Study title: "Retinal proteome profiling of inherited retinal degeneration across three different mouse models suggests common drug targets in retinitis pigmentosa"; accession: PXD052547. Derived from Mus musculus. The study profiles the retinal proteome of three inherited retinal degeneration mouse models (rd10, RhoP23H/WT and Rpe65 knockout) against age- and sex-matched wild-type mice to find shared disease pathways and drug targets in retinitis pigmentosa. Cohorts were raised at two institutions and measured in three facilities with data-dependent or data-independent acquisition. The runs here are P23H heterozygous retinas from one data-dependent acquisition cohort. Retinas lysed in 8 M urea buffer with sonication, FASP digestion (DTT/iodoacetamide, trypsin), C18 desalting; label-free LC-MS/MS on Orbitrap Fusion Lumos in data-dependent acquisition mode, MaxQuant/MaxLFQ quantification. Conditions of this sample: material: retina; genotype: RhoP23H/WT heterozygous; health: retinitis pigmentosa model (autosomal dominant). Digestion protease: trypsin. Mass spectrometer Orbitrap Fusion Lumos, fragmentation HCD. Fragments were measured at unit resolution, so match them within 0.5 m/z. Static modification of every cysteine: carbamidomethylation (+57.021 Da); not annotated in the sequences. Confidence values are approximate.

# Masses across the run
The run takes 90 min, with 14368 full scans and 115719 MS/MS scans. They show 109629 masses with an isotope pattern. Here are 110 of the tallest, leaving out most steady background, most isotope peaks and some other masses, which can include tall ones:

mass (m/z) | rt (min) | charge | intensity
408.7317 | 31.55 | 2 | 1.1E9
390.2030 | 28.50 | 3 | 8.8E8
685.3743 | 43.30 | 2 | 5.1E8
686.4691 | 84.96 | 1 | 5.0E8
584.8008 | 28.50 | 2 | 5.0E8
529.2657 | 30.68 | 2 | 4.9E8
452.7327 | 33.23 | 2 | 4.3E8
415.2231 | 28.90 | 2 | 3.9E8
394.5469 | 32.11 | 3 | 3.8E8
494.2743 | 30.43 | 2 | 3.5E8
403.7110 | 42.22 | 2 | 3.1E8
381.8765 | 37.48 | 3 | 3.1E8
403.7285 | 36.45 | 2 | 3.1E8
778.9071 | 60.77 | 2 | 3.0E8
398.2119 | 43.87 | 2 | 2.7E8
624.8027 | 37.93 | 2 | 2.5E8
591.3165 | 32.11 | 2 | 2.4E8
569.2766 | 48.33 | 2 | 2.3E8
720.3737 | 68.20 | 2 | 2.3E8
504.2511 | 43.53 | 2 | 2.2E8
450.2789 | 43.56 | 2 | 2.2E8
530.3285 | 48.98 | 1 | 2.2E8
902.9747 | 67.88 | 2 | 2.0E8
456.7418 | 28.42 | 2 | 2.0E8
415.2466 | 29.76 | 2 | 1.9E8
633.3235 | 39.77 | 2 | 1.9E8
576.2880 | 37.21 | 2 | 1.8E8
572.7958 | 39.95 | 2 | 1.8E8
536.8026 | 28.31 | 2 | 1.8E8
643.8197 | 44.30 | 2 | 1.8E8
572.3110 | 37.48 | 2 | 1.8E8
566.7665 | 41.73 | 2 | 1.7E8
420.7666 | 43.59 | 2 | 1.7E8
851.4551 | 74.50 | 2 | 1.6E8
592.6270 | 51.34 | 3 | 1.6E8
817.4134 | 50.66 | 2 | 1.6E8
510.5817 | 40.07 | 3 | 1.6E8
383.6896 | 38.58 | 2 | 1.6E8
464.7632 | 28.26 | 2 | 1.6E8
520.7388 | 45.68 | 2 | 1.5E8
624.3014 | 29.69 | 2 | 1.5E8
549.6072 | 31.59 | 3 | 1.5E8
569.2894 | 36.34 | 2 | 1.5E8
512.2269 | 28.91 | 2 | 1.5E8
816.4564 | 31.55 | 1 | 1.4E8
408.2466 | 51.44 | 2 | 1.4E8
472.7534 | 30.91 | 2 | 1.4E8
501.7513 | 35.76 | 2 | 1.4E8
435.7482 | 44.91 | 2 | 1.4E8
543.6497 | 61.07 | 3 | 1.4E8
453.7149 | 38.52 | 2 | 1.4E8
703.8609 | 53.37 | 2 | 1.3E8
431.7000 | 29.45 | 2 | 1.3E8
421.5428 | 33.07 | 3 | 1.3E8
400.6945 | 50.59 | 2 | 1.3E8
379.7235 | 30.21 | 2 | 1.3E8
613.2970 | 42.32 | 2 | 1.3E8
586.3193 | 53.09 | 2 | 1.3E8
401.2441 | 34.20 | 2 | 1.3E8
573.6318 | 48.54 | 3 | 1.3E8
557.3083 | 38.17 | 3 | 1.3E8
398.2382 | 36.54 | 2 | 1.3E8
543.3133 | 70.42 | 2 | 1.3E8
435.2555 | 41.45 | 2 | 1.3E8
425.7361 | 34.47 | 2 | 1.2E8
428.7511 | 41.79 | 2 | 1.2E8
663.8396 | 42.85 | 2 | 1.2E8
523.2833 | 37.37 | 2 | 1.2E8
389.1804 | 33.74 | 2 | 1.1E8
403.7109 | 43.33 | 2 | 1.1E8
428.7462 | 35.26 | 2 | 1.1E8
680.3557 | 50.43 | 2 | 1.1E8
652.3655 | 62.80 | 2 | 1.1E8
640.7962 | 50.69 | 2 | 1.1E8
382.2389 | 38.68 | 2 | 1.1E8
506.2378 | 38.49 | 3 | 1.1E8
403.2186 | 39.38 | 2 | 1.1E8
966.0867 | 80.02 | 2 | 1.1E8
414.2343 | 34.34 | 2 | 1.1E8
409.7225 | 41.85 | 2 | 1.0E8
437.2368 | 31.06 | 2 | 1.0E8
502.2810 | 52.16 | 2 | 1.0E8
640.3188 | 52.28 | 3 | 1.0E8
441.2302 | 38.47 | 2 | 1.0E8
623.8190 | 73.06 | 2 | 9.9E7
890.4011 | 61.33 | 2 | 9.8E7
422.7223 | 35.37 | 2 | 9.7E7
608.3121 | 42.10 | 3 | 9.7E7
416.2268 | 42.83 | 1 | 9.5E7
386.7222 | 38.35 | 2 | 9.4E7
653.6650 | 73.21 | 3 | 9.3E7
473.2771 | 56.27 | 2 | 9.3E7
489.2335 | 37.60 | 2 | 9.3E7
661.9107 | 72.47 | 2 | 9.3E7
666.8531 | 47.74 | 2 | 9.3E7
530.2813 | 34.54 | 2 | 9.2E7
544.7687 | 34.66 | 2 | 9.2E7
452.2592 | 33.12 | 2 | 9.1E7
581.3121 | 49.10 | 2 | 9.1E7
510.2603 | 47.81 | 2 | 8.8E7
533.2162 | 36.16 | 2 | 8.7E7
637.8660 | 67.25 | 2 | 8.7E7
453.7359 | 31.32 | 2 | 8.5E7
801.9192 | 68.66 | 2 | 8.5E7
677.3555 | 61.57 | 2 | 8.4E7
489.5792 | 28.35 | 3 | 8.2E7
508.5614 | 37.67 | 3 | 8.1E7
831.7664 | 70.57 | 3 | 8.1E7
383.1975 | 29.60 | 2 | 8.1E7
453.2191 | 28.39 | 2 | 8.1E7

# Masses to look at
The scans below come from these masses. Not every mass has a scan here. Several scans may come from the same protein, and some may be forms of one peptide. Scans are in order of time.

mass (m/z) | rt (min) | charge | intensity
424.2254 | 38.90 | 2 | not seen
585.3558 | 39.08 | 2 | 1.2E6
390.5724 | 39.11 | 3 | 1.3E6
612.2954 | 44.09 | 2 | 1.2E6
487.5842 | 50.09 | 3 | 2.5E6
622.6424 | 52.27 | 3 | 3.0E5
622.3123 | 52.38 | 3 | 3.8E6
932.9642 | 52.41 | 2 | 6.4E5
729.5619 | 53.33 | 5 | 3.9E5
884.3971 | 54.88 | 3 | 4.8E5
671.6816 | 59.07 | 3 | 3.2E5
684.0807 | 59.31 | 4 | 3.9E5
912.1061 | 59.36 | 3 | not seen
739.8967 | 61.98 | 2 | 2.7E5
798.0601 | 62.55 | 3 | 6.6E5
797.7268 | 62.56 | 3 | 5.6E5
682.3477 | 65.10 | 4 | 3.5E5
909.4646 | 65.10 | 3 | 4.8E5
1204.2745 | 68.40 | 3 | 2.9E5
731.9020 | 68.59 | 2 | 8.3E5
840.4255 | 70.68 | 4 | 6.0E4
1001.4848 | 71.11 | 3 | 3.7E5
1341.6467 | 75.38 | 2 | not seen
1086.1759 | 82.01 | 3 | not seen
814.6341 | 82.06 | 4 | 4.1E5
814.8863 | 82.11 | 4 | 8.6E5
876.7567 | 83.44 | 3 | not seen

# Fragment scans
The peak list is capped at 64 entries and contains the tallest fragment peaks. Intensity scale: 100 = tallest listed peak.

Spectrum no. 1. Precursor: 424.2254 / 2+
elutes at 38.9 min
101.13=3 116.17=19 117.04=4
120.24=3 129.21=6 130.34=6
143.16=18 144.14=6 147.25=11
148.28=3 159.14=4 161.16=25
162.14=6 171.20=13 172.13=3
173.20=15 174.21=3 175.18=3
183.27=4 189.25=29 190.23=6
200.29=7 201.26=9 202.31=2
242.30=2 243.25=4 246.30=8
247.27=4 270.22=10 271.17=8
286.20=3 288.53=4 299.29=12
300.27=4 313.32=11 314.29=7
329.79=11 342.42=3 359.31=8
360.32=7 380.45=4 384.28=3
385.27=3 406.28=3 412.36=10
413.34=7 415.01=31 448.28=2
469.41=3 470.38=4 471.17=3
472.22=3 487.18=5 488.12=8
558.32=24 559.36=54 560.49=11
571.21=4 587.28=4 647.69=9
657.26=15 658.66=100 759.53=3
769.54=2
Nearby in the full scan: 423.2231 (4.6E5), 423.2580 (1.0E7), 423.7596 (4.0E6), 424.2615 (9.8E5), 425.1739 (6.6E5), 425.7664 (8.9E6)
Explained peaks: 101.13 a1 | 129.21 y1-H2O | 147.25 y1 | 246.30 y2 | 415.01 precursor-H2O++ | 488.12 b4 or y4 | 559.36 y5 | 560.49 y5 isotope
Best candidate: KCAQNVK
Chance of being right: 75%
Other possibilities: SSNAEVIK [10%]
Another sequence also explains some of the peaks.
From: Protein FAM76B (Fam76b, Q80XP8), if the peptide is right

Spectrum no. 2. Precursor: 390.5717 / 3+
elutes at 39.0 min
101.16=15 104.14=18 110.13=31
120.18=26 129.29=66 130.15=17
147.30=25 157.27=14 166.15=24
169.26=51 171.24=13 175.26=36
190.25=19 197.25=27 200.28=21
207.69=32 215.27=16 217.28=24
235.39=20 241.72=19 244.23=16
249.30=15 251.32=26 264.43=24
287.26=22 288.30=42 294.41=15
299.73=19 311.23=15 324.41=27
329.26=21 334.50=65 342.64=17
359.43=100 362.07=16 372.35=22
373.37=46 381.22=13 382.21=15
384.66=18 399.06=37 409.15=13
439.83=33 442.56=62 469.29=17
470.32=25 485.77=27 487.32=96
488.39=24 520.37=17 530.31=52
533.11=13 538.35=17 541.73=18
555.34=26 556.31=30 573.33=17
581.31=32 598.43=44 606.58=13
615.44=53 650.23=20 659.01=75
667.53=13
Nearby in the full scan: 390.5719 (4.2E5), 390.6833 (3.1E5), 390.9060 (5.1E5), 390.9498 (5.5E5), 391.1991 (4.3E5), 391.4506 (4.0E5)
Explained peaks: 175.26 y1 | 200.28 b2 | 288.30 y2 | 311.23 b3-H2O | 329.26 b3 | 342.64 b6++ | 359.43 y3 | 487.32 y4 | 488.39 y4 isotope | 555.34 b5 | 615.44 y5
Best candidate: AKEILQQALR
Chance of being right: 99%
From: Retinol-binding protein 3 (Rbp3, P49194)

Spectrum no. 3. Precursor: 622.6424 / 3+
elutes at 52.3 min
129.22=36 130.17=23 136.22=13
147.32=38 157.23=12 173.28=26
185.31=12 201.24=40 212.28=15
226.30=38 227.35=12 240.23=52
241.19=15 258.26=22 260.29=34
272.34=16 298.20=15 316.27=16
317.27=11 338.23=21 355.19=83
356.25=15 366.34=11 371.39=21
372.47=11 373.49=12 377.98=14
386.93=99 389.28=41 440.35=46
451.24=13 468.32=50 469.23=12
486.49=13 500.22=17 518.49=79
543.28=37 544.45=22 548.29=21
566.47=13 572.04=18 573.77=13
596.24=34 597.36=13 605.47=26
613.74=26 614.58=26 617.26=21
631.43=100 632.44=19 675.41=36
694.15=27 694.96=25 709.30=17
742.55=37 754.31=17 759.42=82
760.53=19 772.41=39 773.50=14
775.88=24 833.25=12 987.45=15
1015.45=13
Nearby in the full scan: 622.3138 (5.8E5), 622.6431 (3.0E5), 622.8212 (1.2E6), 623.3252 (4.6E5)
Explained peaks: 136.22 imm(Y) | 201.24 b2 | 272.34 y5++ | 298.20 b3-H2O | 316.27 b3 | 543.28 y5 | 1015.45 y9
Best candidate: LSDYFPKPYPN(deam)PEAAR
Chance of being right: 75%
From: Cytochrome c1, heme protein, mitochondrial (Cyc1, Q9D0M3), if the peptide is right

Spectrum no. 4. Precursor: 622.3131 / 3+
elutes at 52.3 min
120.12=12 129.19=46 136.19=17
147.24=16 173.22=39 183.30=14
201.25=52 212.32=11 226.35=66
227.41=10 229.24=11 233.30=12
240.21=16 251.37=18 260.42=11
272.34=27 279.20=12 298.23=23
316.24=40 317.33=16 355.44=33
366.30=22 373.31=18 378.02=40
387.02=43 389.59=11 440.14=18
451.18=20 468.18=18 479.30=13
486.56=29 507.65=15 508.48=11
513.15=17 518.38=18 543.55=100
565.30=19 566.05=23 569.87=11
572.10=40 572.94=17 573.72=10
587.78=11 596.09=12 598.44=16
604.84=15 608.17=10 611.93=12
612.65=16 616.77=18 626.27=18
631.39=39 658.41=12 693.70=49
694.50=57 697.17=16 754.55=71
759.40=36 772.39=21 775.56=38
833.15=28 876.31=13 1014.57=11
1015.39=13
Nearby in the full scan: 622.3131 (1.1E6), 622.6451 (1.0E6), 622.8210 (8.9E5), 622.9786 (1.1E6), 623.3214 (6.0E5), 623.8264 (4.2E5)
Explained peaks: 120.12 imm(F) | 136.19 imm(Y) | 173.22 a2 | 183.30 b2-H2O | 201.25 b2 | 229.24 y2-NH3 | 272.34 y5++ | 298.23 b3-H2O | 316.24 b3 | 378.02 y7++ | 479.30 b4 | 543.55 y5 | 572.10 y10++ | 596.09 b10-H2O++ | 598.44 a5 | 604.84 b10++ | 616.77 precursor-H2O+++ | 626.27 b5 | 693.70 y12++ | 754.55 y7 | 833.15 y14++ | 1014.57 y9
Best candidate: LSDYFPKPYPNPEAAR
Chance of being right: 99%
From: Cytochrome c1, heme protein, mitochondrial (Cyc1, Q9D0M3)

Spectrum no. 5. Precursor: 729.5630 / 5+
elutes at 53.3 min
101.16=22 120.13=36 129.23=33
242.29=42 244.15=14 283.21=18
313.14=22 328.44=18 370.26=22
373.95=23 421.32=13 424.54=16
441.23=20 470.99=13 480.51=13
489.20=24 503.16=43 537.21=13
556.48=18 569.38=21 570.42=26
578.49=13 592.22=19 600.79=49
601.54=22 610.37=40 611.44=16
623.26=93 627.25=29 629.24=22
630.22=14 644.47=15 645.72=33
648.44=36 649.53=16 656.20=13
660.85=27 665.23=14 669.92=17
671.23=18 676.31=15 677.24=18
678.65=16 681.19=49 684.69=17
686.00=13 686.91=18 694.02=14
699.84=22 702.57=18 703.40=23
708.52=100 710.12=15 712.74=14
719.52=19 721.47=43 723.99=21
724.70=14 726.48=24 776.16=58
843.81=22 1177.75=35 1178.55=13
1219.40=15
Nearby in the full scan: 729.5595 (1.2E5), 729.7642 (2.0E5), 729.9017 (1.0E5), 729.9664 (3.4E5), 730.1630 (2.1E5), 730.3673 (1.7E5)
Explained peaks: 101.16 a1 | 120.13 imm(F) | 242.29 b2 | 370.26 b3 | 441.23 b4 | 503.16 b8++ | 569.38 b5 | 610.37 y6 | 611.44 y6 isotope | 645.72 y19+++ | 681.19 y7 | 694.02 y14++ | 702.57 y21+++ | 776.16 y23+++
Best candidate: KLQAQCQFLSDGYVAHLGQLEAGSHSHAPSGPPR
Chance of being right: 90%
From: Membrane-associated phosphatidylinositol transfer protein 1 (Pitpnm1, O35954)

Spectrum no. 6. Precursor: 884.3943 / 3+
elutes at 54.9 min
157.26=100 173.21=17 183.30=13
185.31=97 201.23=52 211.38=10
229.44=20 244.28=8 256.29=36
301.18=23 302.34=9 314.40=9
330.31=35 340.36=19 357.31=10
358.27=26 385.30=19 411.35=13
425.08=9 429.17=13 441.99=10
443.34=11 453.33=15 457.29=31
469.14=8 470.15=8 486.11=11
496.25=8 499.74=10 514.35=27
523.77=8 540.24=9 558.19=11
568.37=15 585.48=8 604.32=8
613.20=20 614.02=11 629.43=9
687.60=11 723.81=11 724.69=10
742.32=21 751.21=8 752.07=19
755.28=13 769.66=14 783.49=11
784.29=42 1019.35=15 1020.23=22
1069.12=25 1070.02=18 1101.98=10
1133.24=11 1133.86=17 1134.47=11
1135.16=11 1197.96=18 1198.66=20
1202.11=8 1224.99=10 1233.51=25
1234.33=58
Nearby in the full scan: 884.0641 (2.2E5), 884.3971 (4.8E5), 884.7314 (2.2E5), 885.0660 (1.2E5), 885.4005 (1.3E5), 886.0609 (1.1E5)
Explained peaks: 157.26 a2 | 185.31 b2 | 229.44 y4++ | 256.29 b3 | 301.18 y3 | 385.30 b4 | 441.99 y7++ | 457.29 y4 | 496.25 b5-H2O | 514.35 b5 | 604.32 y5 | 613.20 b6 | 614.02 b6 isotope | 742.32 b7 | 755.28 y13++ | 784.29 y14++ | 1019.35 y18++ | 1069.12 y19++ | 1133.86 y20++ | 1197.96 y21++ | 1233.51 y22++
Best candidate: ALAEEVEVQDGPNDDGEMFM(ox)RPGK at M+1
Chance of being right: 85%
From: Cytochrome c1, heme protein, mitochondrial (Cyc1, Q9D0M3)

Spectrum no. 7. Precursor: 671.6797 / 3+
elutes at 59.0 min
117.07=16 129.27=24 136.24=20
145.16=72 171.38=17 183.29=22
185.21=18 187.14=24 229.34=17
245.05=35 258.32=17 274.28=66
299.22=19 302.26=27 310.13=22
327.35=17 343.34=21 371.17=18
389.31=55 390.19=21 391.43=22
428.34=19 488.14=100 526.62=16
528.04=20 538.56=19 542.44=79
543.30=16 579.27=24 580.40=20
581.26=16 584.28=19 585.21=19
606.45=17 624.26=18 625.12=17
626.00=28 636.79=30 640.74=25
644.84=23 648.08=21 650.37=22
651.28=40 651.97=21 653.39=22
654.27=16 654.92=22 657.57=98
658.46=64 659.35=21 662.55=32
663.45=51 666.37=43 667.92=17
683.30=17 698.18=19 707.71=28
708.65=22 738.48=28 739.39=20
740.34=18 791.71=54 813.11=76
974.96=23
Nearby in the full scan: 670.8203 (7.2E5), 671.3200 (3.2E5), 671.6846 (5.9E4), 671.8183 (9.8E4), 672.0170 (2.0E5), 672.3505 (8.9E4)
Explained peaks: 129.27 y1-H2O | 145.16 b2 | 274.28 b3 | 371.17 b4-H2O | 389.31 b4 | 391.43 y3 | 488.14 y8++ | 813.11 y14++
Best candidate: SGEDPLVK(carb)GIPEDKNPFK
Chance of being right: 30%
Other possibilities: SGEDPLVKGIPEDK(carb)NPFK [5%]
The peaks do not settle the modification site.
From: Guanine nucleotide-binding protein G(T) subunit gamma-T1 (Gngt1, Q61012) (or a close relative), if the peptide is right

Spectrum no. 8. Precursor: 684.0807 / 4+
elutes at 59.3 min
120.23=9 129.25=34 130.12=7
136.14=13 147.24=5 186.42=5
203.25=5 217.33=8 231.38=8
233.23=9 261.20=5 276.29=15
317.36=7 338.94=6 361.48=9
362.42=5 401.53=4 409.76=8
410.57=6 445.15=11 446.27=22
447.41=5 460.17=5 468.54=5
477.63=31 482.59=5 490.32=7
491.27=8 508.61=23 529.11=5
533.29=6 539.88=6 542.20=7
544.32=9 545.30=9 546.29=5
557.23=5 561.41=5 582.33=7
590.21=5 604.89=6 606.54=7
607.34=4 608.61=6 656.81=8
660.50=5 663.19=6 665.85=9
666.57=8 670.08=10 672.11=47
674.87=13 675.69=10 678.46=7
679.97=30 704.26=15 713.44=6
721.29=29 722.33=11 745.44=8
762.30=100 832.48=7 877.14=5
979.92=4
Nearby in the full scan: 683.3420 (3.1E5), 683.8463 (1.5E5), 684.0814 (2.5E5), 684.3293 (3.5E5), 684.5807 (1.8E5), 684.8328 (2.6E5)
Explained peaks: 129.25 y1-H2O | 136.14 imm(Y) | 147.24 y1 | 276.29 b2 | 317.36 y3 | 361.48 b6++ | 409.76 b7++ | 445.15 y4 | 490.32 y8++ | 491.27 b8++ | 508.61 y13+++ | 539.88 y9++ | 582.33 y5 | 670.08 y11++ | 672.11 y17+++ | 679.97 precursor-H2O++++ | 713.44 y12++ | 721.29 b6 | 722.33 b6 isotope | 745.44 y6 | 762.30 y13++ | 832.48 y7 | 877.14 y15++
Best candidate: FKPAYNPYTEPSMEVFSYHQGLK
Chance of being right: 99%
From: Phenylalanine--tRNA ligase alpha subunit (Farsa, Q8C0C7)

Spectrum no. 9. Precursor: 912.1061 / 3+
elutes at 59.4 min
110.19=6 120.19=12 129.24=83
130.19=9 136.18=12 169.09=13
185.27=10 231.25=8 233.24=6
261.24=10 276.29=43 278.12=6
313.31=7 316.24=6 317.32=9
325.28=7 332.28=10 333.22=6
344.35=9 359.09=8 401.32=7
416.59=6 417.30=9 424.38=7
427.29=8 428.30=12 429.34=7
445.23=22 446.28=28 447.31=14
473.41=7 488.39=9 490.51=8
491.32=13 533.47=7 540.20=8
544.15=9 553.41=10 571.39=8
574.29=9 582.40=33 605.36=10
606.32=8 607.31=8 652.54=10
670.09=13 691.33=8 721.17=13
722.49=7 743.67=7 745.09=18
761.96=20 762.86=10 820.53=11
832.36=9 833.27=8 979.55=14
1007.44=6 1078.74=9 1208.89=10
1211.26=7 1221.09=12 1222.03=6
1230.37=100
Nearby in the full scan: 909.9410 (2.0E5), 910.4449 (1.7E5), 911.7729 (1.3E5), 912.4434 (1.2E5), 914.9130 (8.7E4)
Explained peaks: 110.19 imm(H) | 120.19 imm(F) | 129.24 y1-H2O | 136.18 imm(Y) | 276.29 b2 | 317.32 y3 | 428.30 y4-NH3 | 445.23 y4 | 490.51 y8++ | 491.32 b8++ | 582.40 y5 | 607.31 b5 | 670.09 y11++ | 721.17 b6 | 761.96 y13++ | 832.36 y7 | 979.55 y8 | 1078.74 y9 | 1208.89 b20++
Best candidate: FKPAYNPYTEPSMEVFSYHQGLK at M+1
Chance of being right: 85%
From: Phenylalanine--tRNA ligase alpha subunit (Farsa, Q8C0C7)

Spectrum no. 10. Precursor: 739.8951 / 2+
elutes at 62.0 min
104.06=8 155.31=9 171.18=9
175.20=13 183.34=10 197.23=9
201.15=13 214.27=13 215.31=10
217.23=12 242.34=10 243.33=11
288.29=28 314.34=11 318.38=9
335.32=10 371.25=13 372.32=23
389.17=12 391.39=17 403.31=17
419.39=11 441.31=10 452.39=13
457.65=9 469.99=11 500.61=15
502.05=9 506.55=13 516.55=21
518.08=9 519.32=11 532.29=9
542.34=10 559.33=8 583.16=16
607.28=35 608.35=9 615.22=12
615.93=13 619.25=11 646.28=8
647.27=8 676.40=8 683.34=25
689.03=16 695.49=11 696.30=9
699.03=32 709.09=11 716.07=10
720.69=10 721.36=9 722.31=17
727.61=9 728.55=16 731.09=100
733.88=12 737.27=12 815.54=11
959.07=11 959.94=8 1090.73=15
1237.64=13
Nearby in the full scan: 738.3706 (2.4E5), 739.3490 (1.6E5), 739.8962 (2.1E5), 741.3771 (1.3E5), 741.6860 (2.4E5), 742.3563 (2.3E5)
Explained peaks: 175.20 y1 | 214.27 a2 | 242.34 b2 | 288.29 y2 | 371.25 b3-H2O | 372.32 b3-NH3 | 389.17 b3 | 403.31 y3 | 559.33 b5-H2O | 646.28 b6-H2O | 647.27 b6-NH3 | 728.55 y6 | 731.09 precursor-H2O++ | 815.54 y7 | 1090.73 y10 | 1237.64 y11
Best candidate: QLM(ox)STSSLVLDLR
Chance of being right: 99%
From: a variant or close relative of Retinol-binding protein 3 (Rbp3, P49194)

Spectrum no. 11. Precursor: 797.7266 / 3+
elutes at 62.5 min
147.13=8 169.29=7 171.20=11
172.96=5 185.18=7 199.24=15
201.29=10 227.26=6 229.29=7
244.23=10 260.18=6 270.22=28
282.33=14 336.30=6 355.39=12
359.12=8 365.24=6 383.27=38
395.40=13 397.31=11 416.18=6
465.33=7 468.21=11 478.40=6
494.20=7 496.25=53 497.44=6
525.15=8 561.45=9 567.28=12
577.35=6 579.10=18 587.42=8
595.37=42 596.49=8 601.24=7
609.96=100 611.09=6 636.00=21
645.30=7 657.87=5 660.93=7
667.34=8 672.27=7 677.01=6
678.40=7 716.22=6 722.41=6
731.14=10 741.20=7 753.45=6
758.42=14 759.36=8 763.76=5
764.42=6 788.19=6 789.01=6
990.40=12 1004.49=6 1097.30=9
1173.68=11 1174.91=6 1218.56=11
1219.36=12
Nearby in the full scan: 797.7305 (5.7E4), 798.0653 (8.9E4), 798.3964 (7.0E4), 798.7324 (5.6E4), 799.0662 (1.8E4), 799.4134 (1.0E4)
Explained peaks: 147.13 y1 | 171.20 a2 | 199.24 b2 or y3++ | 260.18 y2 | 270.22 b3 | 365.24 b4-H2O | 383.27 b4 | 397.31 y3 | 478.40 b5-H2O | 496.25 b5 | 497.44 b5 isotope | 525.15 y4 | 561.45 y10++ | 577.35 b6-H2O | 587.42 b11++ | 595.37 b6 | 596.49 b6 isotope | 609.96 y11++ | 636.00 b12++ | 667.34 y12++ | 672.27 y5 | 731.14 y13++ | 758.42 b7 | 789.01 y14++ | 990.40 y9 | 1097.30 y20++ | 1173.68 b11 | 1218.56 y11
Best candidate: TPALIVYGDQDPMGSSSFQHLK
Chance of being right: 99%
From: Putative protein-lysine deacylase ABHD14B (Abhd14b, Q8VCR7)

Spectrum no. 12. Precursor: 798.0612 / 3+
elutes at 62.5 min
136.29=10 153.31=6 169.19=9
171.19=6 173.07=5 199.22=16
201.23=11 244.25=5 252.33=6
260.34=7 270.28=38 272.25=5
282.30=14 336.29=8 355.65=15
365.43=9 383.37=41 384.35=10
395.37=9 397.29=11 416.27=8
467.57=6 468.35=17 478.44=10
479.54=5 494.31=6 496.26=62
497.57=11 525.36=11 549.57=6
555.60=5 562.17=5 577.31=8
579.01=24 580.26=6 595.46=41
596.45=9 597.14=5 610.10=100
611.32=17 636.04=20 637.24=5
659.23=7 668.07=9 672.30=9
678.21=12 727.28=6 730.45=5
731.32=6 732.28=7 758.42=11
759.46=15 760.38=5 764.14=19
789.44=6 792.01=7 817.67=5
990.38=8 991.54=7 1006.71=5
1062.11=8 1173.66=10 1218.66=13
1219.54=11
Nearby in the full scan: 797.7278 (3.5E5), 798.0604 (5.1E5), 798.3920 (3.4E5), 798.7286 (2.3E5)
Explained peaks: 171.19 a2 | 199.22 b2 or y3++ | 260.34 y2 | 270.28 b3 | 383.37 b4 | 384.35 b4 isotope | 397.29 y3 | 468.35 a5 | 478.44 b5-H2O | 525.36 y4 | 595.46 b6 | 596.45 b6 isotope | 610.10 y11++ | 636.04 b12++ | 672.30 y5 | 731.32 y13++ | 758.42 b7 | 759.46 y6 | 760.38 y6 isotope | 817.67 y15++ | 1173.66 b11 | 1218.66 y11 | 1219.54 y11 isotope
Best candidate: TPALIVYGDQDPMGSSSFQHLK at M+1
Chance of being right: 90%
From: Putative protein-lysine deacylase ABHD14B (Abhd14b, Q8VCR7)

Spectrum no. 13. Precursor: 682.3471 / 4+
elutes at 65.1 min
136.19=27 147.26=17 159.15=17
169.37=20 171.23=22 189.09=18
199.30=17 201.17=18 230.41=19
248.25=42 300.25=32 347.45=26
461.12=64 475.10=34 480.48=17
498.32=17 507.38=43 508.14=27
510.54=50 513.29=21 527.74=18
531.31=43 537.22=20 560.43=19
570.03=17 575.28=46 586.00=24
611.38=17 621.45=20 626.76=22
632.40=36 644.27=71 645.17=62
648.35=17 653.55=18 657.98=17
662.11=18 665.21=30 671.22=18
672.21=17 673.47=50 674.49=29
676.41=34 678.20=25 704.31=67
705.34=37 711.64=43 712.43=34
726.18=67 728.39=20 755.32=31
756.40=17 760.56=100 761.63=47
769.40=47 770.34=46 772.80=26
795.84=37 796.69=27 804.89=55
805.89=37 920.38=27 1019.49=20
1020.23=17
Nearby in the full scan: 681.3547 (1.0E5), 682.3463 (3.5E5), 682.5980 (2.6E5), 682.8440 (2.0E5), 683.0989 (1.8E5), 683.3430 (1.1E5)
Explained peaks: 136.19 imm(Y) | 147.26 y1 | 248.25 y2 | 513.29 b10++ or b14+++ | 537.22 b15+++ | 570.03 b16+++ | 575.28 y5 | 644.27 b12++ | 678.20 precursor-H2O++++ | 704.31 y6 | 705.34 y6 isotope | 726.18 b13++ | 769.40 b14++ | 804.89 b15++ | 920.38 y8 | 1019.49 y9
Best candidate: VPGLLHHLASM(ox)DYSAVVSEEDLVTK
Chance of being right: 98%
From: Retinol-binding protein 3 (Rbp3, P49194)

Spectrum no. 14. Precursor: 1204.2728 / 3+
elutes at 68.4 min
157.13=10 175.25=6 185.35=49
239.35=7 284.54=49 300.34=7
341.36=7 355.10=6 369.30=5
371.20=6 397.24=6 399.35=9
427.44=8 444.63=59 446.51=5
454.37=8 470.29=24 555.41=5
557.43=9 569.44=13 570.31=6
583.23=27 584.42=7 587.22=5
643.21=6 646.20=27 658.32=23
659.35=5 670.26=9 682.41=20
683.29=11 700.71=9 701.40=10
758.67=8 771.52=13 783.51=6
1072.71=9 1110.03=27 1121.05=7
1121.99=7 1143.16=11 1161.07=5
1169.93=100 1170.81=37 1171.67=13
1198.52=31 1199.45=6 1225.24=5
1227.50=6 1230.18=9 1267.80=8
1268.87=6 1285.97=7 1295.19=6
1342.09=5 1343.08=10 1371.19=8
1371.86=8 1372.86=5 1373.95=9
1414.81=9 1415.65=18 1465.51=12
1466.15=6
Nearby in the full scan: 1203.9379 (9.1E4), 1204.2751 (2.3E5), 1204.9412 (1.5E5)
Explained peaks: 157.13 a2 or y1-H2O | 175.25 y1 | 185.35 b2 | 284.54 b3 | 369.30 a4 | 397.24 b4 | 444.63 y4 | 454.37 b5 | 555.41 a6 | 557.43 y5 | 583.23 b6 | 584.42 b6 isotope | 658.32 y6 | 659.35 y6 isotope | 682.41 b7 | 683.29 b7 isotope | 758.67 y13++ | 771.52 y7 | 783.51 b8 | 1072.71 y18++ | 1110.03 y30+++ | 1121.05 y19++ | 1169.93 y20++ | 1267.80 y11-H2O | 1268.87 y11-H2O isotope | 1285.97 y11 | 1342.09 y23++
Best candidate: ALVIGEVTSGGCQPPQTYHVDDTHLYITIPTAR at M+1
Chance of being right: 70%
Other possibilities: ALVIGEVTSGGCQ(deam)PPQTYHVDDTHLYITIPTAR [10%]; ALVIGEVTSGGCQPPQ(deam)TYHVDDTHLYITIPTAR [5%]
From: Retinol-binding protein 3 (Rbp3, P49194)

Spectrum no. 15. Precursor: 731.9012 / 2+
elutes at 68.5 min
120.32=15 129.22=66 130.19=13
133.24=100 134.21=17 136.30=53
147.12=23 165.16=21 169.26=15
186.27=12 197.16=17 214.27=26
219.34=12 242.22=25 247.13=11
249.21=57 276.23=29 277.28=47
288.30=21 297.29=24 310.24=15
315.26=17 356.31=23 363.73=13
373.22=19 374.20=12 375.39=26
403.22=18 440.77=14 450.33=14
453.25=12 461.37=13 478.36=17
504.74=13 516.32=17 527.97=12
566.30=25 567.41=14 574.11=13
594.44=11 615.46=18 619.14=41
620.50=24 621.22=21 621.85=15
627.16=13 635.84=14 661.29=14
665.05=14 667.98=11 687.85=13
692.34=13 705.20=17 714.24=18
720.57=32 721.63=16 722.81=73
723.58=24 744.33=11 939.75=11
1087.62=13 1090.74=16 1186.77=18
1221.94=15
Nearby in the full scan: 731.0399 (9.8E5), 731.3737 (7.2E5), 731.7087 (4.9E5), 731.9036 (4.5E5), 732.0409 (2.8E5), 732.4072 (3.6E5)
Compared with scan 10, this peptide measures about 15.99 Da lighter. Shared peaks include that scan's b2, y2, y3 and y10. Moved by the same mass: scan 10's b3 to 373.22, y11 to 1221.94.
Explained peaks: 214.27 a2 | 242.22 b2 | 288.30 y2 | 356.31 b3-NH3 | 373.22 b3 | 403.22 y3 | 516.32 y4 | 615.46 y5 | 667.98 y12++ | 722.81 precursor-H2O++ | 1090.74 y10 | 1221.94 y11
Best candidate: QLMSTSSLVLDLR
Chance of being right: 99%
From: a variant or close relative of Retinol-binding protein 3 (Rbp3, P49194)

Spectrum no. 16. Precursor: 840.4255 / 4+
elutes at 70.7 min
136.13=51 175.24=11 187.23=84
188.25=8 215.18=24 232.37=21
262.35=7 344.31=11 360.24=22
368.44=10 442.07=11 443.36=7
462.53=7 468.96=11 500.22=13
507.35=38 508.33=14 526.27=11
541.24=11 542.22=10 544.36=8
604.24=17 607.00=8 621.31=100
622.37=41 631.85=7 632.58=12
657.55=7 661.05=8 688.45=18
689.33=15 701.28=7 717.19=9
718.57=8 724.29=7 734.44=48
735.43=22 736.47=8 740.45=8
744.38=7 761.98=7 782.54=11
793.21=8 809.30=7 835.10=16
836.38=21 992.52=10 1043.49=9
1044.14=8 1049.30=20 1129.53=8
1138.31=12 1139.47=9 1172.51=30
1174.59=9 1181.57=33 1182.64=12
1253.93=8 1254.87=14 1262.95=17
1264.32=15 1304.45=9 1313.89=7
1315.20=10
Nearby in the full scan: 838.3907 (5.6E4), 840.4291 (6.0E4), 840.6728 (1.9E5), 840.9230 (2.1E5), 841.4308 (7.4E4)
Explained peaks: 136.13 imm(Y) | 175.24 y1 | 187.23 a2 | 215.18 b2 | 344.31 b3 | 360.24 y3 | 507.35 y4 | 508.33 y4 isotope | 526.27 b5-H2O | 544.36 b5 | 604.24 y5-NH3 | 621.31 y5 | 622.37 y5 isotope | 657.55 b6 | 688.45 b12++ | 734.44 y6 | 735.43 y6 isotope | 992.52 y17++ | 1181.57 b21++ | 1262.95 b22++
Best candidate: TLESLIELHNKPPIWNEDSGSYTLNFQGR
Chance of being right: 99%
From: Tubby-related protein 1 (Tulp1, Q9Z273)

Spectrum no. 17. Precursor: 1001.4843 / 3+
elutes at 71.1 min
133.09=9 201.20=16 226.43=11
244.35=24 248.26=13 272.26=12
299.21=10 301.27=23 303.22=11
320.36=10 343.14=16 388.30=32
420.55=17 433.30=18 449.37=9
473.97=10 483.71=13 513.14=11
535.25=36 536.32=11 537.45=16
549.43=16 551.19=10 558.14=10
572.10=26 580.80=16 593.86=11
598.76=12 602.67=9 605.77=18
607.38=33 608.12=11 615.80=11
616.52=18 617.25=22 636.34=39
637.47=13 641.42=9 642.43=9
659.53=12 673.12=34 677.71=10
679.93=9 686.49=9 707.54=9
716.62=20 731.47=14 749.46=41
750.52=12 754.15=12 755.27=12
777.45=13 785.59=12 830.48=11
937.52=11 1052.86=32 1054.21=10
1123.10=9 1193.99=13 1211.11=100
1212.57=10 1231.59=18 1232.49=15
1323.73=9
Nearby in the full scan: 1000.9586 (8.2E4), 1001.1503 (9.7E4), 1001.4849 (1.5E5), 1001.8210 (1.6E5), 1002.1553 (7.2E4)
Explained peaks: 244.35 y2 | 301.27 y3 | 303.22 b2-NH3 | 320.36 b2 | 388.30 y4 | 433.30 b3 | 535.25 y5 | 536.32 y5 isotope | 537.45 b9++ | 580.80 b10++ | 616.52 b11++ | 617.25 b5 | 636.34 y6 | 637.47 y6 isotope | 673.12 b12++ | 716.62 b13++ | 731.47 b6 | 749.46 y7 | 750.52 y7 isotope | 830.48 b7 | 937.52 y9 | 1231.59 b11 | 1232.49 b11 isotope | 1323.73 y13
Best candidate: YRLPSNVDQSALSCSLSADGMLTFSGPK at M+1
Chance of being right: 90%
From: Alpha-crystallin A chain (Cryaa, P24622)

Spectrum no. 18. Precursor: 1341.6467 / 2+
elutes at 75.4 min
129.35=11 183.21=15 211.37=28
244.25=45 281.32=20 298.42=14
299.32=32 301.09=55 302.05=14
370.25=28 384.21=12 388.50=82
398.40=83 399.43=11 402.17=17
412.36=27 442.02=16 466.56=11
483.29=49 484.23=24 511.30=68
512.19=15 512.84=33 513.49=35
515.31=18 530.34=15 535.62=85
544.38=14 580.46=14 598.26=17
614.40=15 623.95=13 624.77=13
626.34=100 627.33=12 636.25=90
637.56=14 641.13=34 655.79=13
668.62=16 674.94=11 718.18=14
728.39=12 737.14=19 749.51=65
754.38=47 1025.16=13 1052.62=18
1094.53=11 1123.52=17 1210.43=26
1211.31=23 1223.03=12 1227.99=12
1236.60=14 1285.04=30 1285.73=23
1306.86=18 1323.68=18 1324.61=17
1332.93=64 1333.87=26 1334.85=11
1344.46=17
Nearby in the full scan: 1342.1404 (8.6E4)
Explained peaks: 183.21 a2 | 211.37 b2 | 244.25 y2 | 298.42 b3 | 301.09 y3 | 370.25 y4-H2O | 384.21 a4 | 388.50 y4 | 412.36 b4 | 483.29 a5 | 511.30 b5 | 512.19 b5 isotope | 535.62 y5 | 598.26 a6 | 626.34 b6 | 627.33 b6 isotope | 636.25 y6 | 749.51 y7 | 754.38 b7 | 1052.62 y10 | 1094.53 b11-H2O | 1123.52 y11 | 1210.43 y12 | 1211.31 y12 isotope | 1236.60 y24++ | 1285.04 y25++ | 1323.68 y13 | 1324.61 y13 isotope | 1332.93 precursor-H2O++
Best candidate: LPSNVDQSALSCSLSADGMLTFSGPK
Chance of being right: 99%
From: Alpha-crystallin A chain (Cryaa, P24622)

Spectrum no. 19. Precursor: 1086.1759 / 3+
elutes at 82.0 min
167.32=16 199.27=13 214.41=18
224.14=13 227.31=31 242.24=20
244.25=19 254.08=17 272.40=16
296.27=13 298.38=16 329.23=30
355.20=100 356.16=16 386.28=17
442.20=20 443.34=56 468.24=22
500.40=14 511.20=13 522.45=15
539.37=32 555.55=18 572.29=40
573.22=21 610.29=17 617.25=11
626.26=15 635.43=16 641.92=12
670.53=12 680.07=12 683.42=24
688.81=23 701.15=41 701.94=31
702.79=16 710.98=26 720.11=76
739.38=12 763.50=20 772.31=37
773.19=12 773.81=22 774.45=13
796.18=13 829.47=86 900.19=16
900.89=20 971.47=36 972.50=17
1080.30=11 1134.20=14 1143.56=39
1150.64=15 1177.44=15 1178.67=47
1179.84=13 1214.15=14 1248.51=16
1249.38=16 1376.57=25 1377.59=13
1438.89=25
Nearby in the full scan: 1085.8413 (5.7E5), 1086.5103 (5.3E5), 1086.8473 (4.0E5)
Explained peaks: 272.40 y2 | 329.23 y3 | 355.20 b4-H2O | 356.16 b4-H2O isotope | 386.28 y4 | 443.34 y5 | 572.29 y6 | 617.25 b6-H2O | 635.43 b6 | 683.42 y7-H2O | 688.81 b12++ | 701.15 y7 | 720.11 y15++ | 763.50 y16++ | 772.31 y8 | 773.19 y8 isotope | 773.81 b14++ | 829.47 y9 | 971.47 y11 | 972.50 y11 isotope | 1134.20 b21-H2O++ | 1177.44 b10 | 1178.67 b22++ | 1214.15 b23++ | 1248.51 b11 | 1376.57 b12 | 1377.59 b12 isotope | 1438.89 y15
Best candidate: DSLGDFIEHYAQLGPSSPEQLAAGAEEGGGPR at M+1
Chance of being right: 85%
From: Transcriptional regulator protein Pur-beta (Purb, O35295)

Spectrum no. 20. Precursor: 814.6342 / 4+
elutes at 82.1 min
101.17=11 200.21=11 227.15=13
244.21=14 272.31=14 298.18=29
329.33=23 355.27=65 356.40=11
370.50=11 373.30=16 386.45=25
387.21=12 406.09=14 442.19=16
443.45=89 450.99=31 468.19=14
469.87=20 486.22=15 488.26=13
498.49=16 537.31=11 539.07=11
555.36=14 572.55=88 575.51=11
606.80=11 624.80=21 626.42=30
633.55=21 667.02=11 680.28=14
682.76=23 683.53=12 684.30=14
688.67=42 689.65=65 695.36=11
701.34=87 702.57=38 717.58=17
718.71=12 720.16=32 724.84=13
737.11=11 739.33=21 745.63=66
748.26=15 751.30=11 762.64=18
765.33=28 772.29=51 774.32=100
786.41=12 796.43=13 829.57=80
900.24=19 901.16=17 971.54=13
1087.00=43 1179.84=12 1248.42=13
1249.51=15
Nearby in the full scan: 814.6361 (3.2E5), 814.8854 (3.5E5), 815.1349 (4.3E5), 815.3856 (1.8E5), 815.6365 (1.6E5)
Explained peaks: 272.31 y2 | 329.33 y3 | 355.27 b4-H2O | 356.40 b4-H2O isotope | 373.30 b4 | 386.45 y4 | 443.45 y5 | 450.99 y10++ | 488.26 b5 | 555.36 y6-NH3 | 572.55 y6 | 701.34 y7 | 720.16 y15++ | 745.63 b13++ | 772.29 y8 | 774.32 b14++ | 829.57 y9 | 971.54 y11
Best candidate: DSLGDFIEHYAQLGPSSPEQLAAGAEEGGGPR
Chance of being right: 99%
From: Transcriptional regulator protein Pur-beta (Purb, O35295)

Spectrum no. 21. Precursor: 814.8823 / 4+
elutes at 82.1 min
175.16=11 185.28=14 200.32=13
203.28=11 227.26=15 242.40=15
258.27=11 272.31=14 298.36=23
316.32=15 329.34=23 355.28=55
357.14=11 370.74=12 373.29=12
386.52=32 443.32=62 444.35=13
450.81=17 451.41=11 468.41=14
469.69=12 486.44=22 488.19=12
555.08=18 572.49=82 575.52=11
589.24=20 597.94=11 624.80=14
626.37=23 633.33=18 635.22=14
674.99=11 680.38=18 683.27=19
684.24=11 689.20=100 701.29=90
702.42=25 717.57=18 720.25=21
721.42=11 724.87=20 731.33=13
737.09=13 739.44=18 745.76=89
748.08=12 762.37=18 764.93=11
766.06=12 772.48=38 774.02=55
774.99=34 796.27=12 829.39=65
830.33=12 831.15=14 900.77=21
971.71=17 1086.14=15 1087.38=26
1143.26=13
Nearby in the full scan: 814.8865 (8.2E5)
Explained peaks: 175.16 y1 or a2 | 203.28 b2 | 272.31 y2 | 316.32 b3 | 329.34 y3 | 355.28 b4-H2O | 373.29 b4 | 386.52 y4 | 443.32 y5 | 444.35 y5 isotope | 450.81 y10++ | 486.44 y11++ | 488.19 b5 | 572.49 y6 | 635.22 b6 | 689.20 b12++ | 701.29 y7 | 702.42 y7 isotope | 745.76 b13++ | 772.48 y8 | 774.02 b14++ | 829.39 y9 | 830.33 y9 isotope | 900.77 b17-H2O++ or y10 | 971.71 y11 | 1143.26 b21++
Best candidate: DSLGDFIEHYAQLGPSSPEQLAAGAEEGGGPR at M+1
Chance of being right: 40%
Other possibilities: DSLGDFIEHYAQLGPSSPEQ(deam)LAAGAEEGGGPR [25%]; DSLGDFIEHYAQ(deam)LGPSSPEQLAAGAEEGGGPR [20%]
From: Transcriptional regulator protein Pur-beta (Purb, O35295)

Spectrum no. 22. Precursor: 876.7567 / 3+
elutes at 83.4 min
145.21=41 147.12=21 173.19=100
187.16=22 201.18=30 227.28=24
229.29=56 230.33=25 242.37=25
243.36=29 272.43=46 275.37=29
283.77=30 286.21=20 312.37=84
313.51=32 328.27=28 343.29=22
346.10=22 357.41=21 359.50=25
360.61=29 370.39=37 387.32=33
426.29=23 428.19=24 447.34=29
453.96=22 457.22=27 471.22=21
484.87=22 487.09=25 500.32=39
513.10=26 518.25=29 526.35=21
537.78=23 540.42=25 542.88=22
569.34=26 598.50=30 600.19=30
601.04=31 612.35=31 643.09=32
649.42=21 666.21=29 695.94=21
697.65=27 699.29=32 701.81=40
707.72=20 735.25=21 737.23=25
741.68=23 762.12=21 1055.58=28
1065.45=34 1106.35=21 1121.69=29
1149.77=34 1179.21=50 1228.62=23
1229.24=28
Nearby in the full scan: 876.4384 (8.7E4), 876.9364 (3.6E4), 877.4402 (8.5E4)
Explained peaks: 145.21 a2 | 173.19 b2 | 272.43 b3 | 312.37 y2 | 387.32 b4 | 500.32 b5 | 601.04 y16+++ | 643.09 y5 | 1065.45 y19++ | 1121.69 y20++ | 1179.21 y21++ | 1228.62 y10 or b12
Best candidate: TAVDLESLASQLTADLQ(deam)EVSEDHR
Chance of being right: 15%
Other possibilities: TAVDLESLASQ(deam)LTADLQEVSEDHR [10%]
The peaks do not settle the modification site.
From: Retinol-binding protein 3 (Rbp3, P49194), if the peptide is right

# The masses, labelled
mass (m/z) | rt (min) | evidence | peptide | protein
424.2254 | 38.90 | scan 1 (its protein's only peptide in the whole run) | KCAQNVK (uncertain) | Fam76b, if the peptide is right (rests on one peptide)
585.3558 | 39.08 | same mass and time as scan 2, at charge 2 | AKEILQQALR | Rbp3
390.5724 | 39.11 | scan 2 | AKEILQQALR | Rbp3
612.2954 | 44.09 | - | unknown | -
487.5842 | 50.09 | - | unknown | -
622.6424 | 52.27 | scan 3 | LSDYFPKPYPN(deam)PEAAR (uncertain) | Cyc1, if the peptide is right
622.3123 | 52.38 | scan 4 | LSDYFPKPYPNPEAAR | Cyc1
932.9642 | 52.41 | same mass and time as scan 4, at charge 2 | LSDYFPKPYPNPEAAR | Cyc1
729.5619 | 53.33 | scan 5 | KLQAQCQFLSDGYVAHLGQLEAGSHSHAPSGPPR | Pitpnm1
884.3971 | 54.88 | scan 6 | ALAEEVEVQDGPNDDGEMFM(ox)RPGK at M+1 | Cyc1
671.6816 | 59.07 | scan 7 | SGEDPLVK(carb)GIPEDKNPFK (only a guess) | Gngt1 (or a close relative), if the peptide is right
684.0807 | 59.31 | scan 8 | FKPAYNPYTEPSMEVFSYHQGLK | Farsa
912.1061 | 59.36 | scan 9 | FKPAYNPYTEPSMEVFSYHQGLK at M+1 | Farsa
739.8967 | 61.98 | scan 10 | QLM(ox)STSSLVLDLR | a variant or close relative of Rbp3
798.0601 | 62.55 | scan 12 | TPALIVYGDQDPMGSSSFQHLK at M+1 | Abhd14b
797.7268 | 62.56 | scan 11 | TPALIVYGDQDPMGSSSFQHLK | Abhd14b
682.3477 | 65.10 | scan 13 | VPGLLHHLASM(ox)DYSAVVSEEDLVTK | Rbp3
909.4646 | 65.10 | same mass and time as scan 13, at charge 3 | VPGLLHHLASM(ox)DYSAVVSEEDLVTK | Rbp3
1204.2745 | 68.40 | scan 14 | ALVIGEVTSGGCQPPQTYHVDDTHLYITIPTAR at M+1 (modification uncertain) | Rbp3
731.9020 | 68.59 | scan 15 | QLMSTSSLVLDLR | a variant or close relative of Rbp3
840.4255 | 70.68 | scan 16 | TLESLIELHNKPPIWNEDSGSYTLNFQGR | Tulp1
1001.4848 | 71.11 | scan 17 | YRLPSNVDQSALSCSLSADGMLTFSGPK at M+1 | Cryaa
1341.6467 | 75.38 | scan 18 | LPSNVDQSALSCSLSADGMLTFSGPK | Cryaa
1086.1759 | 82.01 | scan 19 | DSLGDFIEHYAQLGPSSPEQLAAGAEEGGGPR at M+1 | Purb
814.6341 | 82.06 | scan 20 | DSLGDFIEHYAQLGPSSPEQLAAGAEEGGGPR | Purb
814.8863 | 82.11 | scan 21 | DSLGDFIEHYAQLGPSSPEQLAAGAEEGGGPR at M+1 (modification uncertain) | Purb
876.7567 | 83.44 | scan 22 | TAVDLESLASQLTADLQ(deam)EVSEDHR (only a guess) | Rbp3, if the peptide is right

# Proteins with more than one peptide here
- Scans 2, 10, 13, 14 and 15: 4 peptides of Retinol-binding protein 3 (Rbp3, P49194) or of its close relatives. Scan 22 may belong here too.
- Scans 4 and 6: 2 peptides of Cytochrome c1, heme protein, mitochondrial (Cyc1, Q9D0M3). These scans cover residues 147-186 of its 325 residues. Scan 3 may belong here too.
- Scans 17 and 18: 2 peptides of Alpha-crystallin A chain (Cryaa, P24622). These scans cover residues 141-168 of its 196 residues.